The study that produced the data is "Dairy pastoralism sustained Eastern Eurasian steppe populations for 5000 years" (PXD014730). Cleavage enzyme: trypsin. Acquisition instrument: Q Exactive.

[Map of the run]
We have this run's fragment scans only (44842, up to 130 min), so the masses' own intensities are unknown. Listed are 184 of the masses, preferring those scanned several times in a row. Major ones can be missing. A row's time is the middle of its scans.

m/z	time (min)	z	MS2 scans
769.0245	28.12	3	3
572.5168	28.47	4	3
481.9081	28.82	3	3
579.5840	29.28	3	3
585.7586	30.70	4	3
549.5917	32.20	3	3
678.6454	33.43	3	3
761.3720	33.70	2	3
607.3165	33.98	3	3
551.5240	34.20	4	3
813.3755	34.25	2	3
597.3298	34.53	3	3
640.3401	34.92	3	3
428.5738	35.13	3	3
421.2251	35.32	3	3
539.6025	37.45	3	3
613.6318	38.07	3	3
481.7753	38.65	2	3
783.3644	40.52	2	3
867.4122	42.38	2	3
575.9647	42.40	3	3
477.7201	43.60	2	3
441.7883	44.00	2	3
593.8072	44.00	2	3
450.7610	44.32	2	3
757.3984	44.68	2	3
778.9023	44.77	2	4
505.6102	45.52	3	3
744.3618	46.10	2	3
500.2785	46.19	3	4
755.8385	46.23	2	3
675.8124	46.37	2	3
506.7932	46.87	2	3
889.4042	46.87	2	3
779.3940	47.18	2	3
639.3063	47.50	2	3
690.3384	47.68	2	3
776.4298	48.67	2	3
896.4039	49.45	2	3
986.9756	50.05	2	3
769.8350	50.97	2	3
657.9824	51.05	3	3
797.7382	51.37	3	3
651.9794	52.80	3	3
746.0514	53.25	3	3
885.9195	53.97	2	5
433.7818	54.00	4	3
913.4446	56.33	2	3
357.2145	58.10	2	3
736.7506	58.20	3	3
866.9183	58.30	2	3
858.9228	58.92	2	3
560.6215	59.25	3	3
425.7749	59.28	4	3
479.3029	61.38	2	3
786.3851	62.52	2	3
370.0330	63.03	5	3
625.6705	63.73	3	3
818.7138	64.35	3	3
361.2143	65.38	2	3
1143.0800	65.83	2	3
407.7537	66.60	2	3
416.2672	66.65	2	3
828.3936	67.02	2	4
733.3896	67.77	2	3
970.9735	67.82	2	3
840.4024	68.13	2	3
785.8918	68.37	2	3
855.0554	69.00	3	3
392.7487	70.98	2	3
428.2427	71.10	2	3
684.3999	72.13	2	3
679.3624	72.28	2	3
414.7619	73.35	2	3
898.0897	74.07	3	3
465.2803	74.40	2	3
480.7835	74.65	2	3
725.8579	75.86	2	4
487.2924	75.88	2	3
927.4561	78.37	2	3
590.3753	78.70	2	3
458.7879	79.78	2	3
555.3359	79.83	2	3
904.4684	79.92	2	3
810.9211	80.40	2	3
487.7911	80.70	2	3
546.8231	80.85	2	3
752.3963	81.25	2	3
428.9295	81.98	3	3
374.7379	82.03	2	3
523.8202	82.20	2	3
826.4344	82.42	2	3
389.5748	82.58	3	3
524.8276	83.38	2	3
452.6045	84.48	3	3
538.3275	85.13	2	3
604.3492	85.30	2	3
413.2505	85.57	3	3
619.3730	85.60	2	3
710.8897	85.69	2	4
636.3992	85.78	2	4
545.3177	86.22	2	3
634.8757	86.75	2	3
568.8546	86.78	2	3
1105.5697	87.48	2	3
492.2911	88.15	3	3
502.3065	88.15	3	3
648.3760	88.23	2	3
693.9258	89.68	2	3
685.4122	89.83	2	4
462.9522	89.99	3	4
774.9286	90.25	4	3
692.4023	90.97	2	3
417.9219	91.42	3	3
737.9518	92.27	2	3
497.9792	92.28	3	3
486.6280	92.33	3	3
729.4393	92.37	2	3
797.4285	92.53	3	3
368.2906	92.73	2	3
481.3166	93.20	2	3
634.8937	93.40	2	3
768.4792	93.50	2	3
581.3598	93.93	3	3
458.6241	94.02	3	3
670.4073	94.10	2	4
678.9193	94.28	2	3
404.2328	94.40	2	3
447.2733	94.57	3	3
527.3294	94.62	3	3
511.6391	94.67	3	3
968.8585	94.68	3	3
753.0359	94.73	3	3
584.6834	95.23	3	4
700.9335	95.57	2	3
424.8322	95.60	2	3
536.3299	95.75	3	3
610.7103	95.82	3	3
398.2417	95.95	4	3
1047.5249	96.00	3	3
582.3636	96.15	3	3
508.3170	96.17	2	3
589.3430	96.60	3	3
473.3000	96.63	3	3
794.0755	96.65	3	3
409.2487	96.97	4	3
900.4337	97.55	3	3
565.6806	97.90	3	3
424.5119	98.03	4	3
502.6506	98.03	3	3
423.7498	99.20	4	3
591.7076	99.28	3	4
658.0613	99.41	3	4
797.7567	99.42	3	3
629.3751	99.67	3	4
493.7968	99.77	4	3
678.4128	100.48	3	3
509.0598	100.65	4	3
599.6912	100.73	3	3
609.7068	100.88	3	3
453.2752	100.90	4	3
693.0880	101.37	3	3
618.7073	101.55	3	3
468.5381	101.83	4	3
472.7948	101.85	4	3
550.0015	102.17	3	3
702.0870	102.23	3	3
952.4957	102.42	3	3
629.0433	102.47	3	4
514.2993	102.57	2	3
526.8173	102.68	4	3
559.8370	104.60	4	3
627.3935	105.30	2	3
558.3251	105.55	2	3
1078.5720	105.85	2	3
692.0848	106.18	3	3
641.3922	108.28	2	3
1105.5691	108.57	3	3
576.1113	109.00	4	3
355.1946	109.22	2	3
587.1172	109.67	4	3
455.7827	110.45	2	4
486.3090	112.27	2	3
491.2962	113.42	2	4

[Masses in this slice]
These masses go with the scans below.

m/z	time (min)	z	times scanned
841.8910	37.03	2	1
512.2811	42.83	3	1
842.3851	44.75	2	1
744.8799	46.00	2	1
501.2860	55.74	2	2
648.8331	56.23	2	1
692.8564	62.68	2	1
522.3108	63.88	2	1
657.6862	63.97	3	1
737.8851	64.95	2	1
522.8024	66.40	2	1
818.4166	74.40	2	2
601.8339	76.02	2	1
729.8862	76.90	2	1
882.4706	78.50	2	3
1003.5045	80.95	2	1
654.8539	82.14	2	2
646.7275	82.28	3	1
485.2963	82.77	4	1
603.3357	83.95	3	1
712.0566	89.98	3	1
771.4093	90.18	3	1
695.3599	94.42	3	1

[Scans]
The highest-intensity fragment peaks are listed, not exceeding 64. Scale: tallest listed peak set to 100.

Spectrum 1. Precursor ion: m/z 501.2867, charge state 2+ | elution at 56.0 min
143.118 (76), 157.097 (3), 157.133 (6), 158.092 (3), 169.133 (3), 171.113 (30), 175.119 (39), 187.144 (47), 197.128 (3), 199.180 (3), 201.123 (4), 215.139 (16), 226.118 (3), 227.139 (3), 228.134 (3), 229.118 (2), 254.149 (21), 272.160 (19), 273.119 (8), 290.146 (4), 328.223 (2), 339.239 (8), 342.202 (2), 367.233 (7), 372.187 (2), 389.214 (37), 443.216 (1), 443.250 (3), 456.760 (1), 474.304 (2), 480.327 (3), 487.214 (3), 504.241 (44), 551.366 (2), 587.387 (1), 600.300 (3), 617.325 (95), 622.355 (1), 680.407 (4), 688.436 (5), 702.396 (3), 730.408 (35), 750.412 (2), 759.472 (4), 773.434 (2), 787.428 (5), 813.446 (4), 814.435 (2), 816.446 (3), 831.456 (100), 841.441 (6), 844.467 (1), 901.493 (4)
Suggested sequence: AVTLLDVDR, probability 0.99
Ions assigned: 831.456 (y7); 617.325 (y5); 143.118 (a2); 187.144 (int TL-CO); 504.241 (y4); 175.119 (y1); 389.214 (y3); 730.408 (y6); 171.113 (b2); 254.149 (b3-H2O); 272.160 (b3); 215.139 (int TL); 273.119 (y2-NH3); 367.233 (b4-H2O); 290.146 (y2); 201.123 (int VT); 813.446 (y7-H2O); 197.128 (int TL-H2O); 158.092 (y1-NH3); 487.214 (y4-NH3); 443.250 (int TLLD); 600.300 (y5-NH3); 372.187 (y3-NH3); 229.118 (int LD); 328.223 (int TLL); 342.202 (int LLD); 814.435 (y7-NH3); 443.216 (int LDVD); 456.760 (y8-H2O²⁺)

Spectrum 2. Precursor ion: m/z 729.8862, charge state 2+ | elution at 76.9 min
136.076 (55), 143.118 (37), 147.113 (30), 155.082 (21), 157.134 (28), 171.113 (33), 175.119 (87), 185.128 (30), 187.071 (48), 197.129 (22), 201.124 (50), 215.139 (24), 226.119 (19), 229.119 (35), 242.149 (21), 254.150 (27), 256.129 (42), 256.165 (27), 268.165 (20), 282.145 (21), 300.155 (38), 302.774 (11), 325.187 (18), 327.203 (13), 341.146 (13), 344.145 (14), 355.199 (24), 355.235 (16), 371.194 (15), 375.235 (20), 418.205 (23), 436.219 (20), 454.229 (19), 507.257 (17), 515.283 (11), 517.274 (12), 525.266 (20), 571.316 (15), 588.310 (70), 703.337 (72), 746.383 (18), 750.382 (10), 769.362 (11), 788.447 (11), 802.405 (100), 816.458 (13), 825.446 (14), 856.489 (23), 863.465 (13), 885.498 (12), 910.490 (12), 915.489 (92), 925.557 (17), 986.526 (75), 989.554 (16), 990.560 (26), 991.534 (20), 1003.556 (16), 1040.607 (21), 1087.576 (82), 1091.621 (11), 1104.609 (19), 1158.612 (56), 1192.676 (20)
Suggested sequence: EGIATALVDAVGADR via the M+1 peak, probability 0.99
Ions assigned: 802.405 (y8); 915.489 (y9); 175.119 (y1); 1087.576 (y11); 986.526 (y10); 703.337 (y7); 588.310 (y6); 1158.612 (y12); 187.071 (b2); 300.155 (b3); 143.118 (int GI-CO); 171.113 (int GI); 185.128 (int IA); 157.134 (int IA-CO); 418.205 (y4); 242.149 (int GIA); 282.145 (b3-H2O); 525.266 (b6-H2O); 454.229 (b5-H2O); 371.194 (b4); 517.274 (y5)

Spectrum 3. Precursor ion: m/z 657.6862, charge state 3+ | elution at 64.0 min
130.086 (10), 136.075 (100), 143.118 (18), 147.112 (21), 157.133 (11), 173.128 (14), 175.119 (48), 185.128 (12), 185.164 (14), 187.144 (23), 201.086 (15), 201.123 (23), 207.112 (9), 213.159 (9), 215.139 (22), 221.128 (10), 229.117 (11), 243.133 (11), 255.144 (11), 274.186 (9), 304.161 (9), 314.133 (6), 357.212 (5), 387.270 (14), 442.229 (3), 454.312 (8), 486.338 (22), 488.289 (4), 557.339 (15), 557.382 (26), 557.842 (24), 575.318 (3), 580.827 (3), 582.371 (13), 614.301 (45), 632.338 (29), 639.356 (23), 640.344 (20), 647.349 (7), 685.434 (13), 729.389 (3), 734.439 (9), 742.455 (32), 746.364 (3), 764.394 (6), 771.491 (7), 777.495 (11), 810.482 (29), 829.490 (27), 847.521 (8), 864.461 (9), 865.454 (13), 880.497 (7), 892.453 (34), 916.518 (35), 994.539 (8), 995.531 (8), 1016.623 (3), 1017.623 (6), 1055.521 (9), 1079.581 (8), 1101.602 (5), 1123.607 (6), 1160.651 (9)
Suggested sequence: KIDFAGPYYSSGQAVLVR, probability 0.99
Ions assigned: 136.075 (Imm-Y); 175.119 (y1); 916.518 (y9); 892.453 (b8); 742.455 (y7); 632.338 (b6); 829.490 (y8); 201.123 (int ID-CO); 486.338 (y4); 185.164 (int VL-CO); 387.270 (y3); 685.434 (y6); 229.117 (int ID); 274.186 (y2); 213.159 (int VL); 1055.521 (b9); 864.461 (a8); 1079.581 (y10); 357.212 (b3); 575.318 (b5); 729.389 (b7)

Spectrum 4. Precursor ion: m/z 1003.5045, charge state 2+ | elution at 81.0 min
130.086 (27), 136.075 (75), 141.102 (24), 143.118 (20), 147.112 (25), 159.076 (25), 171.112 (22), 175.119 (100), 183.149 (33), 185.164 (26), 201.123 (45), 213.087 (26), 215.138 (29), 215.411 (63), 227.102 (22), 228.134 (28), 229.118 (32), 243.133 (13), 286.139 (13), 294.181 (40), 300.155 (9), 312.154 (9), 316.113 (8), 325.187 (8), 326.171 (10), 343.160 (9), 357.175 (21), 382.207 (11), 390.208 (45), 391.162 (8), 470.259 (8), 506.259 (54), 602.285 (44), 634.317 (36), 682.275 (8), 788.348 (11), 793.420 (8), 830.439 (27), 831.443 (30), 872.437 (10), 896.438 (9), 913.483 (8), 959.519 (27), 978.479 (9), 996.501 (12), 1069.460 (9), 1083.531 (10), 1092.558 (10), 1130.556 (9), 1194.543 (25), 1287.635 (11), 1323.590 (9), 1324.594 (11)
Suggested sequence: not identified

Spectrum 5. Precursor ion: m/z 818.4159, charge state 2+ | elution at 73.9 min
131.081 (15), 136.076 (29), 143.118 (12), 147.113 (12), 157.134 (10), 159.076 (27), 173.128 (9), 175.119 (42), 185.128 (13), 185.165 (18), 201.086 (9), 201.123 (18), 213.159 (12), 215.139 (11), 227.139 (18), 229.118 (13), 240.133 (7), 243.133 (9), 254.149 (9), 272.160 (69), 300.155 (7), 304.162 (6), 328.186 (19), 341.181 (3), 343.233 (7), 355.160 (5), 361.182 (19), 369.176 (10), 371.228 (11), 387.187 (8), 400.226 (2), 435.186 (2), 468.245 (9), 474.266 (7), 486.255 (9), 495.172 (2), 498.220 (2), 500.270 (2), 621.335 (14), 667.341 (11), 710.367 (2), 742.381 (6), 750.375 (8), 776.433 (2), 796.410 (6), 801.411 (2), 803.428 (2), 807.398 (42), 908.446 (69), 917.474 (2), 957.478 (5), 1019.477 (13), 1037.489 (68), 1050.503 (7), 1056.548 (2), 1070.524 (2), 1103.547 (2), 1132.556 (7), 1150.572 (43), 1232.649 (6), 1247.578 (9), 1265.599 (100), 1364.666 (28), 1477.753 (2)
Suggested sequence: SALVDLETGEFIGER, probability 0.99
Ions assigned: 1265.599 (y11); 272.160 (b3); 908.446 (y8); 1037.489 (y9); 1150.572 (y10); 175.119 (y1); 807.398 (y7); 1364.666 (y12); 159.076 (b2); 361.182 (y3); 328.186 (int LVD); 185.165 (int LV-CO); 201.123 (int DL-CO); 131.081 (a2); 621.335 (y5); 1019.477 (y9-H2O); 229.118 (int DL); 185.128 (int AL); 213.159 (int LV); 371.228 (b4); 215.139 (int LE-CO); 157.134 (int AL-CO); 486.255 (b5); 468.245 (b5-H2O); 243.133 (int LE); 1247.578 (y11-H2O); 254.149 (b3-H2O); 750.375 (y6); 343.233 (a4); 1132.556 (y10-H2O); 474.266 (y4); 300.155 (int IGE); 304.162 (y2); 710.367 (b7-H2O); 1477.753 (y13); 435.186 (int TGEF)

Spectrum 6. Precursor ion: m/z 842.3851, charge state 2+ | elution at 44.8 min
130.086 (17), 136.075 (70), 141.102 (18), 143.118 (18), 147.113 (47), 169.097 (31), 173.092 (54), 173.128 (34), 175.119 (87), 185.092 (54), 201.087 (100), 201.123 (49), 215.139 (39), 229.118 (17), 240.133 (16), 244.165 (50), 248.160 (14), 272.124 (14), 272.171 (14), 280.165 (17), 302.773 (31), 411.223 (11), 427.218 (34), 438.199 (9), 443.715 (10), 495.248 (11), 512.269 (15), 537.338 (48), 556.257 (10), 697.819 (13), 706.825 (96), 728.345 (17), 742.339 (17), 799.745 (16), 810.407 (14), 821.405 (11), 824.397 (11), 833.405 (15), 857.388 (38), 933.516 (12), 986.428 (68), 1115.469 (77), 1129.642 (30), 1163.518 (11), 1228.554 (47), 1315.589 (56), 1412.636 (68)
Suggested sequence: AEAPSLEEQ(deam)TDTYTK, probability 0.99
Ions assigned: 201.087 (b2); 706.825 (y12²⁺); 1115.469 (y9); 136.075 (Imm-Y); 1412.636 (y12); 986.428 (y8); 1315.589 (y11); 173.092 (a2); 185.092 (int PS); 201.123 (int SL); 1228.554 (y10); 147.113 (y1); 857.388 (y7); 173.128 (int SL-CO); 427.218 (int PSLE); 169.097 (int AP); 141.102 (int AP-CO); 728.345 (y6); 130.086 (y1-NH3); 742.339 (y13²⁺); 512.269 (y4); 248.160 (y2); 272.124 (b3); 697.819 (y12-H2O²⁺); 411.223 (y3); 495.248 (y4-NH3); 556.257 (int PSLEE); 438.199 (b5-H2O)

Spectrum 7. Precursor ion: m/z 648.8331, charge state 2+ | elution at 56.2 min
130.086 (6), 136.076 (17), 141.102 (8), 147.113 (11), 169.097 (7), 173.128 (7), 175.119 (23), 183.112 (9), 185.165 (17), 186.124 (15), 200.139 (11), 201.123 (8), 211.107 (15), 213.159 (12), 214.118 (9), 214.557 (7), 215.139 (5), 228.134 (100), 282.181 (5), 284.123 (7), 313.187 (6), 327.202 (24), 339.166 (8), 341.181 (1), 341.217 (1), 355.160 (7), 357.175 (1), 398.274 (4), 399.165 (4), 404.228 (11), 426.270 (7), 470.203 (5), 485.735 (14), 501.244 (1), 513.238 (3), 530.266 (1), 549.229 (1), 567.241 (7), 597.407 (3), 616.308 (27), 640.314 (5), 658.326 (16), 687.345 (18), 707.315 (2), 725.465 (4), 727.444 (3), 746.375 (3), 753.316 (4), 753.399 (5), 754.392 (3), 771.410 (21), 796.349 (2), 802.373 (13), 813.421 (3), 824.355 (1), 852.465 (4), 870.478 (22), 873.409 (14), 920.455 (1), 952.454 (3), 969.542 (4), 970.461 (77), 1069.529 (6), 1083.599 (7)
Suggested sequence: INVPADAPN(deam)WAK, probability 0.95
Ions assigned: 228.134 (b2); 970.461 (y9); 616.308 (y5); 327.202 (b3); 687.345 (y6); 186.124 (int NV-CO); 211.107 (b2-NH3); 873.409 (y8); 485.735 (y9²⁺); 802.373 (y7); 147.113 (y1); 404.228 (y3); 200.139 (a2); 214.118 (int NV); 201.123 (y2-NH3); 141.102 (int PA-CO); 355.160 (int PADA); 567.241 (int PADAPN(deam)); 169.097 (int PA); 284.123 (int PAD); 1069.529 (y10); 130.086 (y1-NH3); 470.203 (int APN(deam)W); 640.314 (precursor-NH3²⁺); 399.165 (int PN(deam)W); 952.454 (y9-H2O); 501.244 (y4-H2O)

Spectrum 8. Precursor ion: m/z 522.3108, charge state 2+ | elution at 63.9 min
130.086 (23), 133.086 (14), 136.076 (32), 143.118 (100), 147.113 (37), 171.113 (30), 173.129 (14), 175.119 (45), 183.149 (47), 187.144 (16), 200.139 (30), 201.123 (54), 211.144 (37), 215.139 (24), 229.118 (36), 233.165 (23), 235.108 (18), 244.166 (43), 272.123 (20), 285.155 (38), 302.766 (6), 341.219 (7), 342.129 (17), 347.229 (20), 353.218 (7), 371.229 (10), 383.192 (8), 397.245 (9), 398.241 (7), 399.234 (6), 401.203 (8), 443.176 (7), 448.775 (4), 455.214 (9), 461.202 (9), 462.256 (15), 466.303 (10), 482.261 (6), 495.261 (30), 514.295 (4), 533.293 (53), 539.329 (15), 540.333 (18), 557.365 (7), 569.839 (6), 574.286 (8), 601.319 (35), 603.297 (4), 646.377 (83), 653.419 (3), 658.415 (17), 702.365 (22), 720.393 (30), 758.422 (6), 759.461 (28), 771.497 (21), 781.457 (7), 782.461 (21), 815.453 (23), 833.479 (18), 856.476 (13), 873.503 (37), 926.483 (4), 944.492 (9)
Suggested sequence: GLNLLADTVK, probability 0.99
Ions assigned: 143.118 (a2); 646.377 (y6); 533.293 (y5); 285.155 (b3); 147.113 (y1); 873.503 (y8); 171.113 (b2); 759.461 (y7); 130.086 (y1-NH3); 347.229 (y3); 462.256 (y4); 856.476 (y8-NH3); 371.229 (y7-H2O²⁺); 401.203 (int LADT); 341.219 (int LNL); 398.241 (b4)

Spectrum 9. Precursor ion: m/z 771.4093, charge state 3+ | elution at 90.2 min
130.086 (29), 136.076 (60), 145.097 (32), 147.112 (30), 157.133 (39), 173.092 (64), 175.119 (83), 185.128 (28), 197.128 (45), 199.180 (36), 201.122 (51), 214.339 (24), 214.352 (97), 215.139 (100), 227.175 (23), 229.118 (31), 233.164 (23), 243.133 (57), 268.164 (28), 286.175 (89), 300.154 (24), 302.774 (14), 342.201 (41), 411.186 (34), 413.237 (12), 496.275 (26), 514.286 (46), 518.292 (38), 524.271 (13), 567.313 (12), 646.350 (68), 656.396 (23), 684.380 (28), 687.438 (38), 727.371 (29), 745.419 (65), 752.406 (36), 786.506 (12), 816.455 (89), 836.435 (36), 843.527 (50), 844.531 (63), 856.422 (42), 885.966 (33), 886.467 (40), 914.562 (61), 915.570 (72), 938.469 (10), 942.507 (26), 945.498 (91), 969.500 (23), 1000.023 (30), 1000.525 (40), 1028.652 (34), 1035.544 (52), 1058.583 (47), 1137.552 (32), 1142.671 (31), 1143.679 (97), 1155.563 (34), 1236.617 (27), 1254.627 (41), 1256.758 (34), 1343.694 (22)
Suggested sequence: ELADLVGRDGEVLEAVQELTR, probability 0.99
Ions assigned: 215.139 (a2); 945.498 (y8); 286.175 (a3); 816.455 (y7); 175.119 (y1); 646.350 (y5); 745.419 (y6); 243.133 (b2); 1035.544 (y19²⁺); 201.122 (int DL-CO); 1058.583 (y9); 342.201 (int EVL); 1254.627 (b12); 886.467 (y16²⁺ iso1); 1000.525 (y18²⁺ iso1); 157.133 (int LA-CO); 518.292 (y4); 836.435 (y15²⁺); 1155.563 (b11); 411.186 (b4-H2O); 885.966 (y16²⁺); 1137.552 (b11-H2O); 229.118 (int DL); 1000.023 (y18²⁺); 185.128 (int LA); 1236.617 (b12-H2O); 942.507 (y17²⁺); 300.154 (int LAD); 969.500 (b9); 524.271 (b5-H2O); 413.237 (int LADL)

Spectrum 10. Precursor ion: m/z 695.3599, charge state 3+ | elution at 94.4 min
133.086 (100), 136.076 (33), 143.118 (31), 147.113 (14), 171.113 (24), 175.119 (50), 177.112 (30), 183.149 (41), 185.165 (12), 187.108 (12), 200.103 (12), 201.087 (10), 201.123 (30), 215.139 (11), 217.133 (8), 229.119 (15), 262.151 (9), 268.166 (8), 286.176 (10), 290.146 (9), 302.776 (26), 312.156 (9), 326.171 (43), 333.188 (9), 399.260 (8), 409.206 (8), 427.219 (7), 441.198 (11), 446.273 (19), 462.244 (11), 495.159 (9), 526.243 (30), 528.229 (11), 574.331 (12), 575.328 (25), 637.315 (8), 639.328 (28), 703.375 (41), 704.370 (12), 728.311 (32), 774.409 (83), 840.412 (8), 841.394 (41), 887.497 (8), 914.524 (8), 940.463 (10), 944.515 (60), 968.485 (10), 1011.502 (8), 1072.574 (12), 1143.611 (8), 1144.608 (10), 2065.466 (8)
Suggested sequence: SPDLDAQ(deam)LVAQGIAEQLASR via the M+1 peak, probability 0.90
Ions assigned: 774.409 (y7); 944.515 (y9); 175.119 (y1); 326.171 (int PDL); 703.375 (y6); 841.394 (b8); 728.311 (b7); 446.273 (y4); 574.331 (y5); 1072.574 (y10); 441.198 (int PDLD); 528.229 (b5); 940.463 (b9); 1144.608 (y11 iso1); 333.188 (y3); 262.151 (y2); 1011.502 (b10); 1143.611 (y11); 887.497 (y8)

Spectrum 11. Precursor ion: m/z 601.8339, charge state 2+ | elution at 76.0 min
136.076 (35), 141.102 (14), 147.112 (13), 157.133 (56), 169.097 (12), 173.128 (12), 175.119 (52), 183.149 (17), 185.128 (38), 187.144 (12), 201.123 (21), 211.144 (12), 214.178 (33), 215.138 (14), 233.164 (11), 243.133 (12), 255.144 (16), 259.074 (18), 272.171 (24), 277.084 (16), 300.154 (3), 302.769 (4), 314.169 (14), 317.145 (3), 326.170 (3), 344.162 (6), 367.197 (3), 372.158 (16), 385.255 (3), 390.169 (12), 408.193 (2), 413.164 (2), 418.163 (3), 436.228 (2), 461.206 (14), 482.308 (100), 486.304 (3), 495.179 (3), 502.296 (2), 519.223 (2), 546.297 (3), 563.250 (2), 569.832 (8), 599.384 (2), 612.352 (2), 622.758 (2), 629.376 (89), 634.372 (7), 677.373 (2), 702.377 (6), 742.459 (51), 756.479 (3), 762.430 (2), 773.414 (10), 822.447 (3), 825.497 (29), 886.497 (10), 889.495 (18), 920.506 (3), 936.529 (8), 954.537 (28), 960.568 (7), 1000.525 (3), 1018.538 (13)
Suggested sequence: ALEM(ox)IFPLPR, probability 0.99
Ions assigned: 482.308 (y4); 629.376 (y5); 157.133 (a2); 175.119 (y1); 742.459 (y6); 185.128 (b2); 825.497 (y7-CH4SO); 954.537 (y8-CH4SO); 272.171 (y2); 889.495 (y7); 259.074 (int EM(ox)-H2O); 183.149 (int PL-CO); 372.158 (int LEM(ox)-H2O); 277.084 (int EM(ox)); 255.144 (y2-NH3); 314.169 (b3); 215.138 (int LE-CO); 461.206 (b4); 1018.538 (y8); 390.169 (int LEM(ox)); 243.133 (int LE); 211.144 (int PL); 569.832 (precursor-CH4SO²⁺); 1000.525 (y8-H2O); 385.255 (y3); 612.352 (y5-NH3); 408.193 (int M(ox)IF)

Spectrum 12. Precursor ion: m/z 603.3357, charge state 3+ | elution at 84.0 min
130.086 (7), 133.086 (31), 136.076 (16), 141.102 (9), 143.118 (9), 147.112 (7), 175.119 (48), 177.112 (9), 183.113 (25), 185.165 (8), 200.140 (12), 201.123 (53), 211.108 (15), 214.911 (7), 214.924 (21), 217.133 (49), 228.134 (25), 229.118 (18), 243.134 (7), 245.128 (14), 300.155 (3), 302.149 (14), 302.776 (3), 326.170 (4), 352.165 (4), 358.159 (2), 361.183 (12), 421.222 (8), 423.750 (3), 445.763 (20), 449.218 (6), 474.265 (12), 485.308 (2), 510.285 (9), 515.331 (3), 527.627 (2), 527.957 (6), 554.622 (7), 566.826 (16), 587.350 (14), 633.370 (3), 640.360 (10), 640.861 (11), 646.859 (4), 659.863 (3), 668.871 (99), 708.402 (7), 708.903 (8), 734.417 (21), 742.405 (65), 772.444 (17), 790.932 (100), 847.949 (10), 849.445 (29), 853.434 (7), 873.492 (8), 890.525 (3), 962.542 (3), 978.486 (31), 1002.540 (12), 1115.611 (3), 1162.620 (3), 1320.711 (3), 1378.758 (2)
Suggested sequence: INPFGFIETPYRVVR, probability 0.99
Ions assigned: 790.932 (y13²⁺); 668.871 (y11²⁺); 742.405 (y12²⁺); 217.133 (int PF-CO); 175.119 (y1); 228.134 (b2); 445.763 (y7²⁺); 772.444 (y6-NH3); 136.076 (Imm-Y); 566.826 (y9²⁺); 211.108 (b2-NH3); 302.149 (int PFG); 245.128 (int PF); 200.140 (a2); 1002.540 (y8-NH3); 640.861 (y10²⁺ iso1); 847.949 (y14²⁺); 640.360 (y10²⁺); 510.285 (y8²⁺); 873.492 (y7-NH3); 243.134 (int IE); 449.218 (int PFGF); 352.165 (int FGF); 659.863 (y11-H2O²⁺); 890.525 (y7); 1115.611 (y9-NH3); 527.627 (y13³⁺)

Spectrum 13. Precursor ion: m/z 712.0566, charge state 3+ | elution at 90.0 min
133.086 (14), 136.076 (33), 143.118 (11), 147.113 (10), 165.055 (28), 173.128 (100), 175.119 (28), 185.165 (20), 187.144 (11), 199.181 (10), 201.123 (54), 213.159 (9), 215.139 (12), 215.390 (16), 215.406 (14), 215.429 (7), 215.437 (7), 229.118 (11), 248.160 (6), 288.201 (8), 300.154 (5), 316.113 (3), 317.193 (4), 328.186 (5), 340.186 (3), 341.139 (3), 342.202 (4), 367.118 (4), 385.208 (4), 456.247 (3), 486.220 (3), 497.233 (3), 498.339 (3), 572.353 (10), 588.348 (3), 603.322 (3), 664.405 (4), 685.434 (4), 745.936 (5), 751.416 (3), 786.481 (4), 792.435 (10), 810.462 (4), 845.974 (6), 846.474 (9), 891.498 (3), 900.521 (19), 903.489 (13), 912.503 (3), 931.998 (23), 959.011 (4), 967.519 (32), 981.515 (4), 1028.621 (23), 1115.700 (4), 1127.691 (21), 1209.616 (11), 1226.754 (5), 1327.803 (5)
Suggested sequence: SLAGN(deam)AEYTVVKNTLAAIAAR, probability 0.98
Ions assigned: 173.128 (a2); 201.123 (b2); 136.076 (Imm-Y); 967.519 (y19²⁺); 175.119 (y1); 931.998 (y18²⁺); 1028.621 (y10); 1127.691 (y11); 900.521 (y9); 903.489 (y17²⁺); 215.139 (int TL); 187.144 (int TL-CO); 572.353 (y6); 846.474 (y16²⁺ iso1); 845.974 (y16²⁺); 745.936 (y14²⁺); 1226.754 (y12); 1327.803 (y13); 685.434 (y7); 317.193 (y3); 959.011 (y19-NH3²⁺); 664.405 (y13²⁺); 810.462 (y15²⁺); 786.481 (y8); 497.233 (b6-H2O); 316.113 (int N(deam)AE)

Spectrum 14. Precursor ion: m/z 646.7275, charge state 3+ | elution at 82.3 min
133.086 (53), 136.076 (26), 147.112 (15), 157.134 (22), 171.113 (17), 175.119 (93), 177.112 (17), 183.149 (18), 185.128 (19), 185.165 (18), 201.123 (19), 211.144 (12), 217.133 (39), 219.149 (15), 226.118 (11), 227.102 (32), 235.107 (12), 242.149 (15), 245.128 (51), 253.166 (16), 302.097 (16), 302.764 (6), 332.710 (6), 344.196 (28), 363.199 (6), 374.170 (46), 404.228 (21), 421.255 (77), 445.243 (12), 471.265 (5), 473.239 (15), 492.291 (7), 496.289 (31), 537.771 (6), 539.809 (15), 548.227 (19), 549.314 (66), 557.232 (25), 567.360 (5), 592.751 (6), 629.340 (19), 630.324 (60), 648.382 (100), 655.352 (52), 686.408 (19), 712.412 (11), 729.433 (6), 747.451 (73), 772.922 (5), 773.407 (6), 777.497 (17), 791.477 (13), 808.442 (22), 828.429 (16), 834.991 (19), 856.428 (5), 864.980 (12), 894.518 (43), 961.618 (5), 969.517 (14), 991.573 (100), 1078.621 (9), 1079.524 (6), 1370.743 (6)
Suggested sequence: LRSPLPLLAFTPLRSTR, probability 0.90
Ions assigned: 175.119 (y1); 686.408 (y12²⁺); 834.991 (y15²⁺); 777.497 (b7); 253.166 (b2-NH3); 791.477 (y14²⁺); 712.412 (y6-NH3); 363.199 (y3); 729.433 (y6); 332.710 (b6²⁺); 961.618 (b9); 567.360 (b5)

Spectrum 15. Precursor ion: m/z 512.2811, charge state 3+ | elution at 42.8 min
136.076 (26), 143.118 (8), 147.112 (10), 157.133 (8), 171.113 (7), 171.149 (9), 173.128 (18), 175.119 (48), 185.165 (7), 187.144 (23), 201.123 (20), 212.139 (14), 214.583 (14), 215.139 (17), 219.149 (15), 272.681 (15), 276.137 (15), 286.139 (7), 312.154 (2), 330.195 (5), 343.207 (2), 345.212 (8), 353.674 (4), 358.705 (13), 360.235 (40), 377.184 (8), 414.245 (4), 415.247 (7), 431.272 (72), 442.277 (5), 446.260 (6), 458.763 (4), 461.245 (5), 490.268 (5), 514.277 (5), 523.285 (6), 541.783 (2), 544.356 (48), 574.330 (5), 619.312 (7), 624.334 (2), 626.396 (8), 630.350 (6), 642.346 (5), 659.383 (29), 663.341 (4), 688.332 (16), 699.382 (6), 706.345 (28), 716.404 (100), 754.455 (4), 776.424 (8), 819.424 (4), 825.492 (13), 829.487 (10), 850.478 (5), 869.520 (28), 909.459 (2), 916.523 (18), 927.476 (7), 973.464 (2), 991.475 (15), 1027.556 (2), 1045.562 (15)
Suggested sequence: M(ox)KTIESLGDLAGKR, probability 0.99
Ions assigned: 716.404 (y7); 431.272 (y4); 175.119 (y1); 544.356 (y5); 360.235 (y3); 659.383 (y6); 706.345 (b6); 187.144 (int TI-CO); 201.123 (int SL); 916.523 (y9); 173.128 (int SL-CO); 215.139 (int TI); 688.332 (b6-H2O); 1045.562 (y10); 276.137 (b2); 991.475 (b9); 272.681 (y5²⁺); 212.139 (b2-CH4SO); 358.705 (y7²⁺); 829.487 (y8); 143.118 (int LG-CO); 377.184 (b3); 927.476 (b9-CH4SO); 415.247 (y8²⁺); 171.113 (int LG); 619.312 (b5); 286.139 (int LGD); 699.382 (y7-NH3); 630.350 (y12²⁺); 523.285 (y10²⁺); 642.346 (b6-CH4SO); 490.268 (b4); 330.195 (y6²⁺); 514.277 (y10-H2O²⁺); 458.763 (y9²⁺); 819.424 (b7); 353.674 (b6²⁺); 414.245 (y4-NH3); 1027.556 (y10-H2O); 973.464 (b9-H2O); 343.207 (y3-NH3)

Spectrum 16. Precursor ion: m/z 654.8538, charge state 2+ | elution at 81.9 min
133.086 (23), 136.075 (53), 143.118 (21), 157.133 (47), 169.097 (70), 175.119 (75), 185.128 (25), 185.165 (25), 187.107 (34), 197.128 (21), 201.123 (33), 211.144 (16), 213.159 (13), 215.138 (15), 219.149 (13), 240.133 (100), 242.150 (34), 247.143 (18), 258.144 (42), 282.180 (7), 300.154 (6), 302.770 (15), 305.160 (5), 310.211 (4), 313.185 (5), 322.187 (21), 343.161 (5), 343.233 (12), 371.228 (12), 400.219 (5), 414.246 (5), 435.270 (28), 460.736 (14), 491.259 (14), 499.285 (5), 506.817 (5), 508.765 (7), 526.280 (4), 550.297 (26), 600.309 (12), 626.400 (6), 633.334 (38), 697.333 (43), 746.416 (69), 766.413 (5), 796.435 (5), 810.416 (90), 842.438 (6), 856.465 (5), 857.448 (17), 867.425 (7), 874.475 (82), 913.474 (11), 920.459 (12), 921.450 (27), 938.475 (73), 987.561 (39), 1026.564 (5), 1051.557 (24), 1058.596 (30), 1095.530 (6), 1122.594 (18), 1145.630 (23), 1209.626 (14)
Suggested sequence: unassigned

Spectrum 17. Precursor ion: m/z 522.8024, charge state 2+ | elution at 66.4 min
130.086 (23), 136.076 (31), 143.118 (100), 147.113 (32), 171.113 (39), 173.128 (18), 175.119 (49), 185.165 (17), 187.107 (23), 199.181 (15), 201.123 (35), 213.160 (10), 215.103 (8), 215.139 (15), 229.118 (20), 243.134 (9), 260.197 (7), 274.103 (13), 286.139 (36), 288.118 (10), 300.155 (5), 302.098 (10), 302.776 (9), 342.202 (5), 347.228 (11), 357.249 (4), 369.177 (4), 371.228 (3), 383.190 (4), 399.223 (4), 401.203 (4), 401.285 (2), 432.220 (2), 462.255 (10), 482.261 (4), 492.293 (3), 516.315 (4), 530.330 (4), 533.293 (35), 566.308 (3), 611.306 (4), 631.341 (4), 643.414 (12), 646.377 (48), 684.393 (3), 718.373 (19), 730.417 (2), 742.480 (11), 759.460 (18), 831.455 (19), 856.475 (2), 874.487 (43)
Compared with scan 8, the neutral mass is about 0.98 Da heavier. Shared peaks include that scan's b2, y1, y3, y4, y5, y6 and y7. Shifted by that mass: scan 8's b3 to 286.139, b4 to 399.223, y8 to 874.487.
Suggested sequence: GLN(deam)LLADTVK, probability 0.99
Ions assigned: 143.118 (a2); 646.377 (y6); 874.487 (y8); 171.113 (b2); 286.139 (b3); 533.293 (y5); 201.123 (int TV); 147.113 (y1); 130.086 (y1-NH3); 229.118 (int LN(deam)); 173.128 (int TV-CO); 759.460 (y7); 347.228 (y3); 462.255 (y4); 288.118 (int ADT); 342.202 (int LN(deam)L); 300.155 (int LAD); 399.223 (b4); 401.203 (int LADT); 371.228 (y7-H2O²⁺); 856.475 (y8-H2O)

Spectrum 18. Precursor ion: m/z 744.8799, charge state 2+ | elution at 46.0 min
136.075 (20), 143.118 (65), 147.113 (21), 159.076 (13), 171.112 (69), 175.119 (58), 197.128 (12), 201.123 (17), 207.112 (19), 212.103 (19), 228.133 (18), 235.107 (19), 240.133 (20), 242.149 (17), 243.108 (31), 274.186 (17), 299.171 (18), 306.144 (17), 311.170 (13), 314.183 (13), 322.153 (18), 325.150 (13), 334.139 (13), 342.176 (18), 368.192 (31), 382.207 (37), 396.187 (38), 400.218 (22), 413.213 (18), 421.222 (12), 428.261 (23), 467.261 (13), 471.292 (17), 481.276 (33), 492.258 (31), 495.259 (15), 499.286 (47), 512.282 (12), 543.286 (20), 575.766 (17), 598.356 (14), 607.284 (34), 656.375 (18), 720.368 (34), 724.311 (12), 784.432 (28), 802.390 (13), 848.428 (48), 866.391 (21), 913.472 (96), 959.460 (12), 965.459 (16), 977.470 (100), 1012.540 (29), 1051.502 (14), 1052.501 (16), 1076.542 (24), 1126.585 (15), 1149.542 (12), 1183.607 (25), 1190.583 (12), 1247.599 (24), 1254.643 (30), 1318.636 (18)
Suggested sequence: AVAGNVEQLDAVM(ox)R, probability 0.99
Ions assigned: 977.470 (y8); 913.472 (y8-CH4SO); 171.112 (b2); 143.118 (a2); 175.119 (y1); 848.428 (y7); 396.187 (b5-NH3); 720.368 (y6); 607.284 (y5); 243.108 (int AGN); 492.258 (y4); 1254.643 (y12-CH4SO); 1012.540 (y9-CH4SO); 784.432 (y7-CH4SO); 1183.607 (y11-CH4SO); 1076.542 (y9); 1247.599 (y11); 428.261 (y4-CH4SO); 543.286 (y5-CH4SO); 342.176 (int VAGN); 413.213 (b5); 228.133 (int VAG); 322.153 (y2); 1318.636 (y12); 656.375 (y6-CH4SO); 299.171 (b4); 242.149 (b3); 1052.501 (b11-NH3 iso1); 495.259 (b6-NH3); 1126.585 (y10-CH4SO); 1051.502 (b11-NH3); 1190.583 (y10); 959.460 (y8-H2O); 512.282 (b6); 421.222 (y3)

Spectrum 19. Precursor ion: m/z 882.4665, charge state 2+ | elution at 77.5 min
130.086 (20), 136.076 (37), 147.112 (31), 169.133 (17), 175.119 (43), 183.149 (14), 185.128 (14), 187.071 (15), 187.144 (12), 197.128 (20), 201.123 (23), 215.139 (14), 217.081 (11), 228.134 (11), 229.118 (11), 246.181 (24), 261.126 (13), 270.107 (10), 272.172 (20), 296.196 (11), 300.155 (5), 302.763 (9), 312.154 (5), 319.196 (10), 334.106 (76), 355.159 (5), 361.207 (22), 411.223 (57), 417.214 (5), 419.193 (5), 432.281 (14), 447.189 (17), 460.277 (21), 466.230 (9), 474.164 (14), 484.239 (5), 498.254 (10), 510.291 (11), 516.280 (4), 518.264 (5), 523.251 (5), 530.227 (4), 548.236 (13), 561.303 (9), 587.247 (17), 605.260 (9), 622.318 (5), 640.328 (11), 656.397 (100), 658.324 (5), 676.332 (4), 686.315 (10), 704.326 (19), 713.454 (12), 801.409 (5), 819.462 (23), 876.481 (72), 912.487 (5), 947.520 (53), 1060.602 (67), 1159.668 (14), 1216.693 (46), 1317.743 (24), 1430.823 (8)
Suggested sequence: DAM(ox)LTGVLAGYPVVDVK, probability 0.99
Ions assigned: 656.397 (y6); 334.106 (b3); 876.481 (y8); 1060.602 (y10); 411.223 (int PVVD); 947.520 (y9); 1216.693 (y12); 136.076 (Imm-Y); 147.112 (y1); 1317.743 (y13); 246.181 (y2); 819.462 (y7); 361.207 (y3); 460.277 (y4); 197.128 (int PV); 130.086 (y1-NH3); 704.326 (b7); 169.133 (int PV-CO); 447.189 (b4); 587.247 (b6-H2O); 187.071 (b2); 215.139 (int LT); 1159.668 (y11); 185.128 (int LA); 548.236 (b5); 261.126 (int M(ox)L); 187.144 (int LT-CO); 296.196 (int PVV); 510.291 (int PVVDV); 640.328 (b7-CH4SO); 270.107 (b3-CH4SO); 686.315 (b7-H2O); 605.260 (b6); 1430.823 (y14); 417.214 (int GYPV); 419.193 (a4); 484.239 (b5-CH4SO); 676.332 (a7); 530.227 (b5-H2O)

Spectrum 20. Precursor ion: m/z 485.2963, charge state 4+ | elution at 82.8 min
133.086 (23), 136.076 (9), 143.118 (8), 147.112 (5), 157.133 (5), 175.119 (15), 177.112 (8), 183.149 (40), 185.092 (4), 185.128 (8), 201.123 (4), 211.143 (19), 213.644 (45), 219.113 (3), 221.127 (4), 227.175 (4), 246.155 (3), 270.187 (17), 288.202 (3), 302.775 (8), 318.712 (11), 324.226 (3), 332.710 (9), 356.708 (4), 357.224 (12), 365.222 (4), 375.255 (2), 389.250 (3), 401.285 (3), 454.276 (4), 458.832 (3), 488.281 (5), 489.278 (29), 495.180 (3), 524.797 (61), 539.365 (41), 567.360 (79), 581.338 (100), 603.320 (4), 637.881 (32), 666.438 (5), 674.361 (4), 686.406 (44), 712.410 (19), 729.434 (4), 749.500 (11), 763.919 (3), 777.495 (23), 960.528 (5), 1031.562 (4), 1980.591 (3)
The same neutral mass as scan 14, at another charge and at about the same time. Recurring here: scan 14's b5, b6²⁺, b7, y1, y6 and y12²⁺.
Suggested sequence: LRSPLPLLAFTPLRSTR, probability 0.99
Ions assigned: 581.338 (y10²⁺); 567.360 (b5); 524.797 (y9²⁺); 686.406 (y12²⁺); 539.365 (a5); 183.149 (int PL-CO); 637.881 (y11²⁺); 489.278 (y8²⁺); 777.495 (b7); 712.410 (y6-NH3); 211.143 (int PL); 175.119 (y1); 357.224 (b3); 749.500 (a7); 332.710 (b6²⁺); 185.128 (int LA); 157.133 (int LA-CO); 960.528 (y8-NH3); 454.276 (b4); 1031.562 (y9-NH3); 365.222 (y6²⁺); 227.175 (int LL); 729.434 (y6); 356.708 (y6-NH3²⁺); 185.092 (int SP); 324.226 (int LPL); 219.113 (int AF); 389.250 (b7²⁺)

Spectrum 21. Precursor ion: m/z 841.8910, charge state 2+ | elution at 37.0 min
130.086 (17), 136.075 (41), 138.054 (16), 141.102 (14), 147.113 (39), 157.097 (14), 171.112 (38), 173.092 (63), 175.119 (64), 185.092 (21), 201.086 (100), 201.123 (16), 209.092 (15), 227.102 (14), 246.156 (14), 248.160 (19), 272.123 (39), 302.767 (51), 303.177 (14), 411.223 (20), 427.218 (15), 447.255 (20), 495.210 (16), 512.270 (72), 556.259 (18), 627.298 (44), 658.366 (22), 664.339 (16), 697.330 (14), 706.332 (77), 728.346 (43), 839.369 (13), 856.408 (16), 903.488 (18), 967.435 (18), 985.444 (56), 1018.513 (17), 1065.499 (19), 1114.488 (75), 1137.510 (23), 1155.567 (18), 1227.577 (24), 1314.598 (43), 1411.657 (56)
Relative to scan 6, the neutral mass is about 0.99 Da lighter. The peaks in common include that scan's b2, b3, y1, y2, y3, y4 and y6. Moved by the same mass: that scan's y7 to 856.408, y8 to 985.444, y9 to 1114.488, y10 to 1227.577, y11 to 1314.598.
Suggested sequence: AEAPSLEEQTDTYTK, probability 0.99
Ions assigned: 201.086 (b2); 706.332 (y12²⁺); 1114.488 (y9); 512.270 (y4); 173.092 (a2); 1411.657 (y12); 985.444 (y8); 627.298 (y5); 728.346 (y6); 1314.598 (y11); 136.075 (Imm-Y); 272.123 (b3); 147.113 (y1); 1227.577 (y10); 185.092 (int PS); 411.223 (y3); 248.160 (y2); 556.259 (int PSLEE); 967.435 (y8-H2O); 130.086 (y1-NH3); 856.408 (y7); 201.123 (int SL); 427.218 (int PSLE); 157.097 (int PS-CO); 697.330 (y12-H2O²⁺); 839.369 (y7-NH3)

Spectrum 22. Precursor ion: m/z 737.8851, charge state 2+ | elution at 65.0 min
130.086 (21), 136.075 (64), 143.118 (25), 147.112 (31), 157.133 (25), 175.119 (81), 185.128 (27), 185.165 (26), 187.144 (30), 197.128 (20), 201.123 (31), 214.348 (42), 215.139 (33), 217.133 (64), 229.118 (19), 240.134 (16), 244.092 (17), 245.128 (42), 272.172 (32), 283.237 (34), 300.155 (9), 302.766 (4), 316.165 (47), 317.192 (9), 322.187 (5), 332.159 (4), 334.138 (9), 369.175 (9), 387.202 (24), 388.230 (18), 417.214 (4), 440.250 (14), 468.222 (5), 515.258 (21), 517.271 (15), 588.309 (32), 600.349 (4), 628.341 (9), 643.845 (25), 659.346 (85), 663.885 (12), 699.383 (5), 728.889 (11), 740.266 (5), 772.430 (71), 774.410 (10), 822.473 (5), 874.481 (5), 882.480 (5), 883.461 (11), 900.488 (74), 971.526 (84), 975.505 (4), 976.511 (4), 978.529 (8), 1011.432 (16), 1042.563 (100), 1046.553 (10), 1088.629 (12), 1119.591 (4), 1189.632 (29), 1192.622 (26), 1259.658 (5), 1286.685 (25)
Suggested sequence: STPFAAQLAAEAAAR, probability 0.99
Ions assigned: 1042.563 (y11); 659.346 (y7); 971.526 (y10); 175.119 (y1); 900.488 (y9); 772.430 (y8); 217.133 (int PF-CO); 316.165 (int PFA); 245.128 (int PF); 588.309 (y6); 1189.632 (y12); 185.128 (int LA); 643.845 (y13²⁺); 1286.685 (y13); 157.133 (int LA-CO); 387.202 (int PFAA); 515.258 (int PFAAQ); 388.230 (y4); 517.271 (y5); 883.461 (y9-NH3); 628.341 (int PFAAQL); 317.192 (y3); 882.480 (y9-H2O); 417.214 (int TPFA)

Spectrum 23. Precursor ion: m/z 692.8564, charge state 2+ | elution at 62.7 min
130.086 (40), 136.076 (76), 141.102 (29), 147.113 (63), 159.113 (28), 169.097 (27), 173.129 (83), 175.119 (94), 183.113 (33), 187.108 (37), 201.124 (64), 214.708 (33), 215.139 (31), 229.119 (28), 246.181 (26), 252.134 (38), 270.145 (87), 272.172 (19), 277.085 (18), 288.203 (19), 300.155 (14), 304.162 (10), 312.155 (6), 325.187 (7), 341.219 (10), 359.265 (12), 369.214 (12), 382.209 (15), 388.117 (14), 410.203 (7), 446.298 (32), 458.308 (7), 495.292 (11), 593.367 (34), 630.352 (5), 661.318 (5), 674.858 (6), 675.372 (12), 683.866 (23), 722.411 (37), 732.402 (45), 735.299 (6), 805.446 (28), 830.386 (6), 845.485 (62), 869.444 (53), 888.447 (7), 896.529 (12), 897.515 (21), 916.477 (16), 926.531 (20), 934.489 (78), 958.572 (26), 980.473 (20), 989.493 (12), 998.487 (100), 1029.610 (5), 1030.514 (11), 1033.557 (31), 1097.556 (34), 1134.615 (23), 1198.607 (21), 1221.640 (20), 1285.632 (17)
Suggested sequence: VSTVEM(ox)EFSLVK, probability 0.99
Ions assigned: 998.487 (y8); 270.145 (b3-H2O); 934.489 (y8-CH4SO); 147.113 (y1); 869.444 (y7); 130.086 (y1-NH3); 187.108 (b2); 722.411 (y6); 593.367 (y5); 1097.556 (y9); 446.298 (y4); 1033.557 (y9-CH4SO); 805.446 (y7-CH4SO); 159.113 (a2); 169.097 (b2-H2O); 246.181 (y2); 1198.607 (y10); 980.473 (y8-H2O); 1221.640 (y11-CH4SO); 1285.632 (y11); 369.214 (b4-H2O); 359.265 (y3)

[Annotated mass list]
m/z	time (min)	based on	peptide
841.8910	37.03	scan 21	AEAPSLEEQTDTYTK
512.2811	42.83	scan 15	M(ox)KTIESLGDLAGKR
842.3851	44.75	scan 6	AEAPSLEEQ(deam)TDTYTK
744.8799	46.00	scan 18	AVAGNVEQLDAVM(ox)R
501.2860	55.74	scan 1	AVTLLDVDR
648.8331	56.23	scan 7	INVPADAPN(deam)WAK
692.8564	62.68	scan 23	VSTVEM(ox)EFSLVK
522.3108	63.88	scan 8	GLNLLADTVK
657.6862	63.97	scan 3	KIDFAGPYYSSGQAVLVR
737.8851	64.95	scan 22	STPFAAQLAAEAAAR
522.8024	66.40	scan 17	GLN(deam)LLADTVK
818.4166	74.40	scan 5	SALVDLETGEFIGER
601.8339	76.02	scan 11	ALEM(ox)IFPLPR
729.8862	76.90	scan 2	EGIATALVDAVGADR via the M+1 peak
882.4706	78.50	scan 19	DAM(ox)LTGVLAGYPVVDVK
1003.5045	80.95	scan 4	unassigned
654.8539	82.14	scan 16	unassigned
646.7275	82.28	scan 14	LRSPLPLLAFTPLRSTR
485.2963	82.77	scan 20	LRSPLPLLAFTPLRSTR
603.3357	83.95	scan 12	INPFGFIETPYRVVR
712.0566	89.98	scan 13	SLAGN(deam)AEYTVVKNTLAAIAAR
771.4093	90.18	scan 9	ELADLVGRDGEVLEAVQELTR
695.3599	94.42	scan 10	SPDLDAQ(deam)LVAQGIAEQLASR via the M+1 peak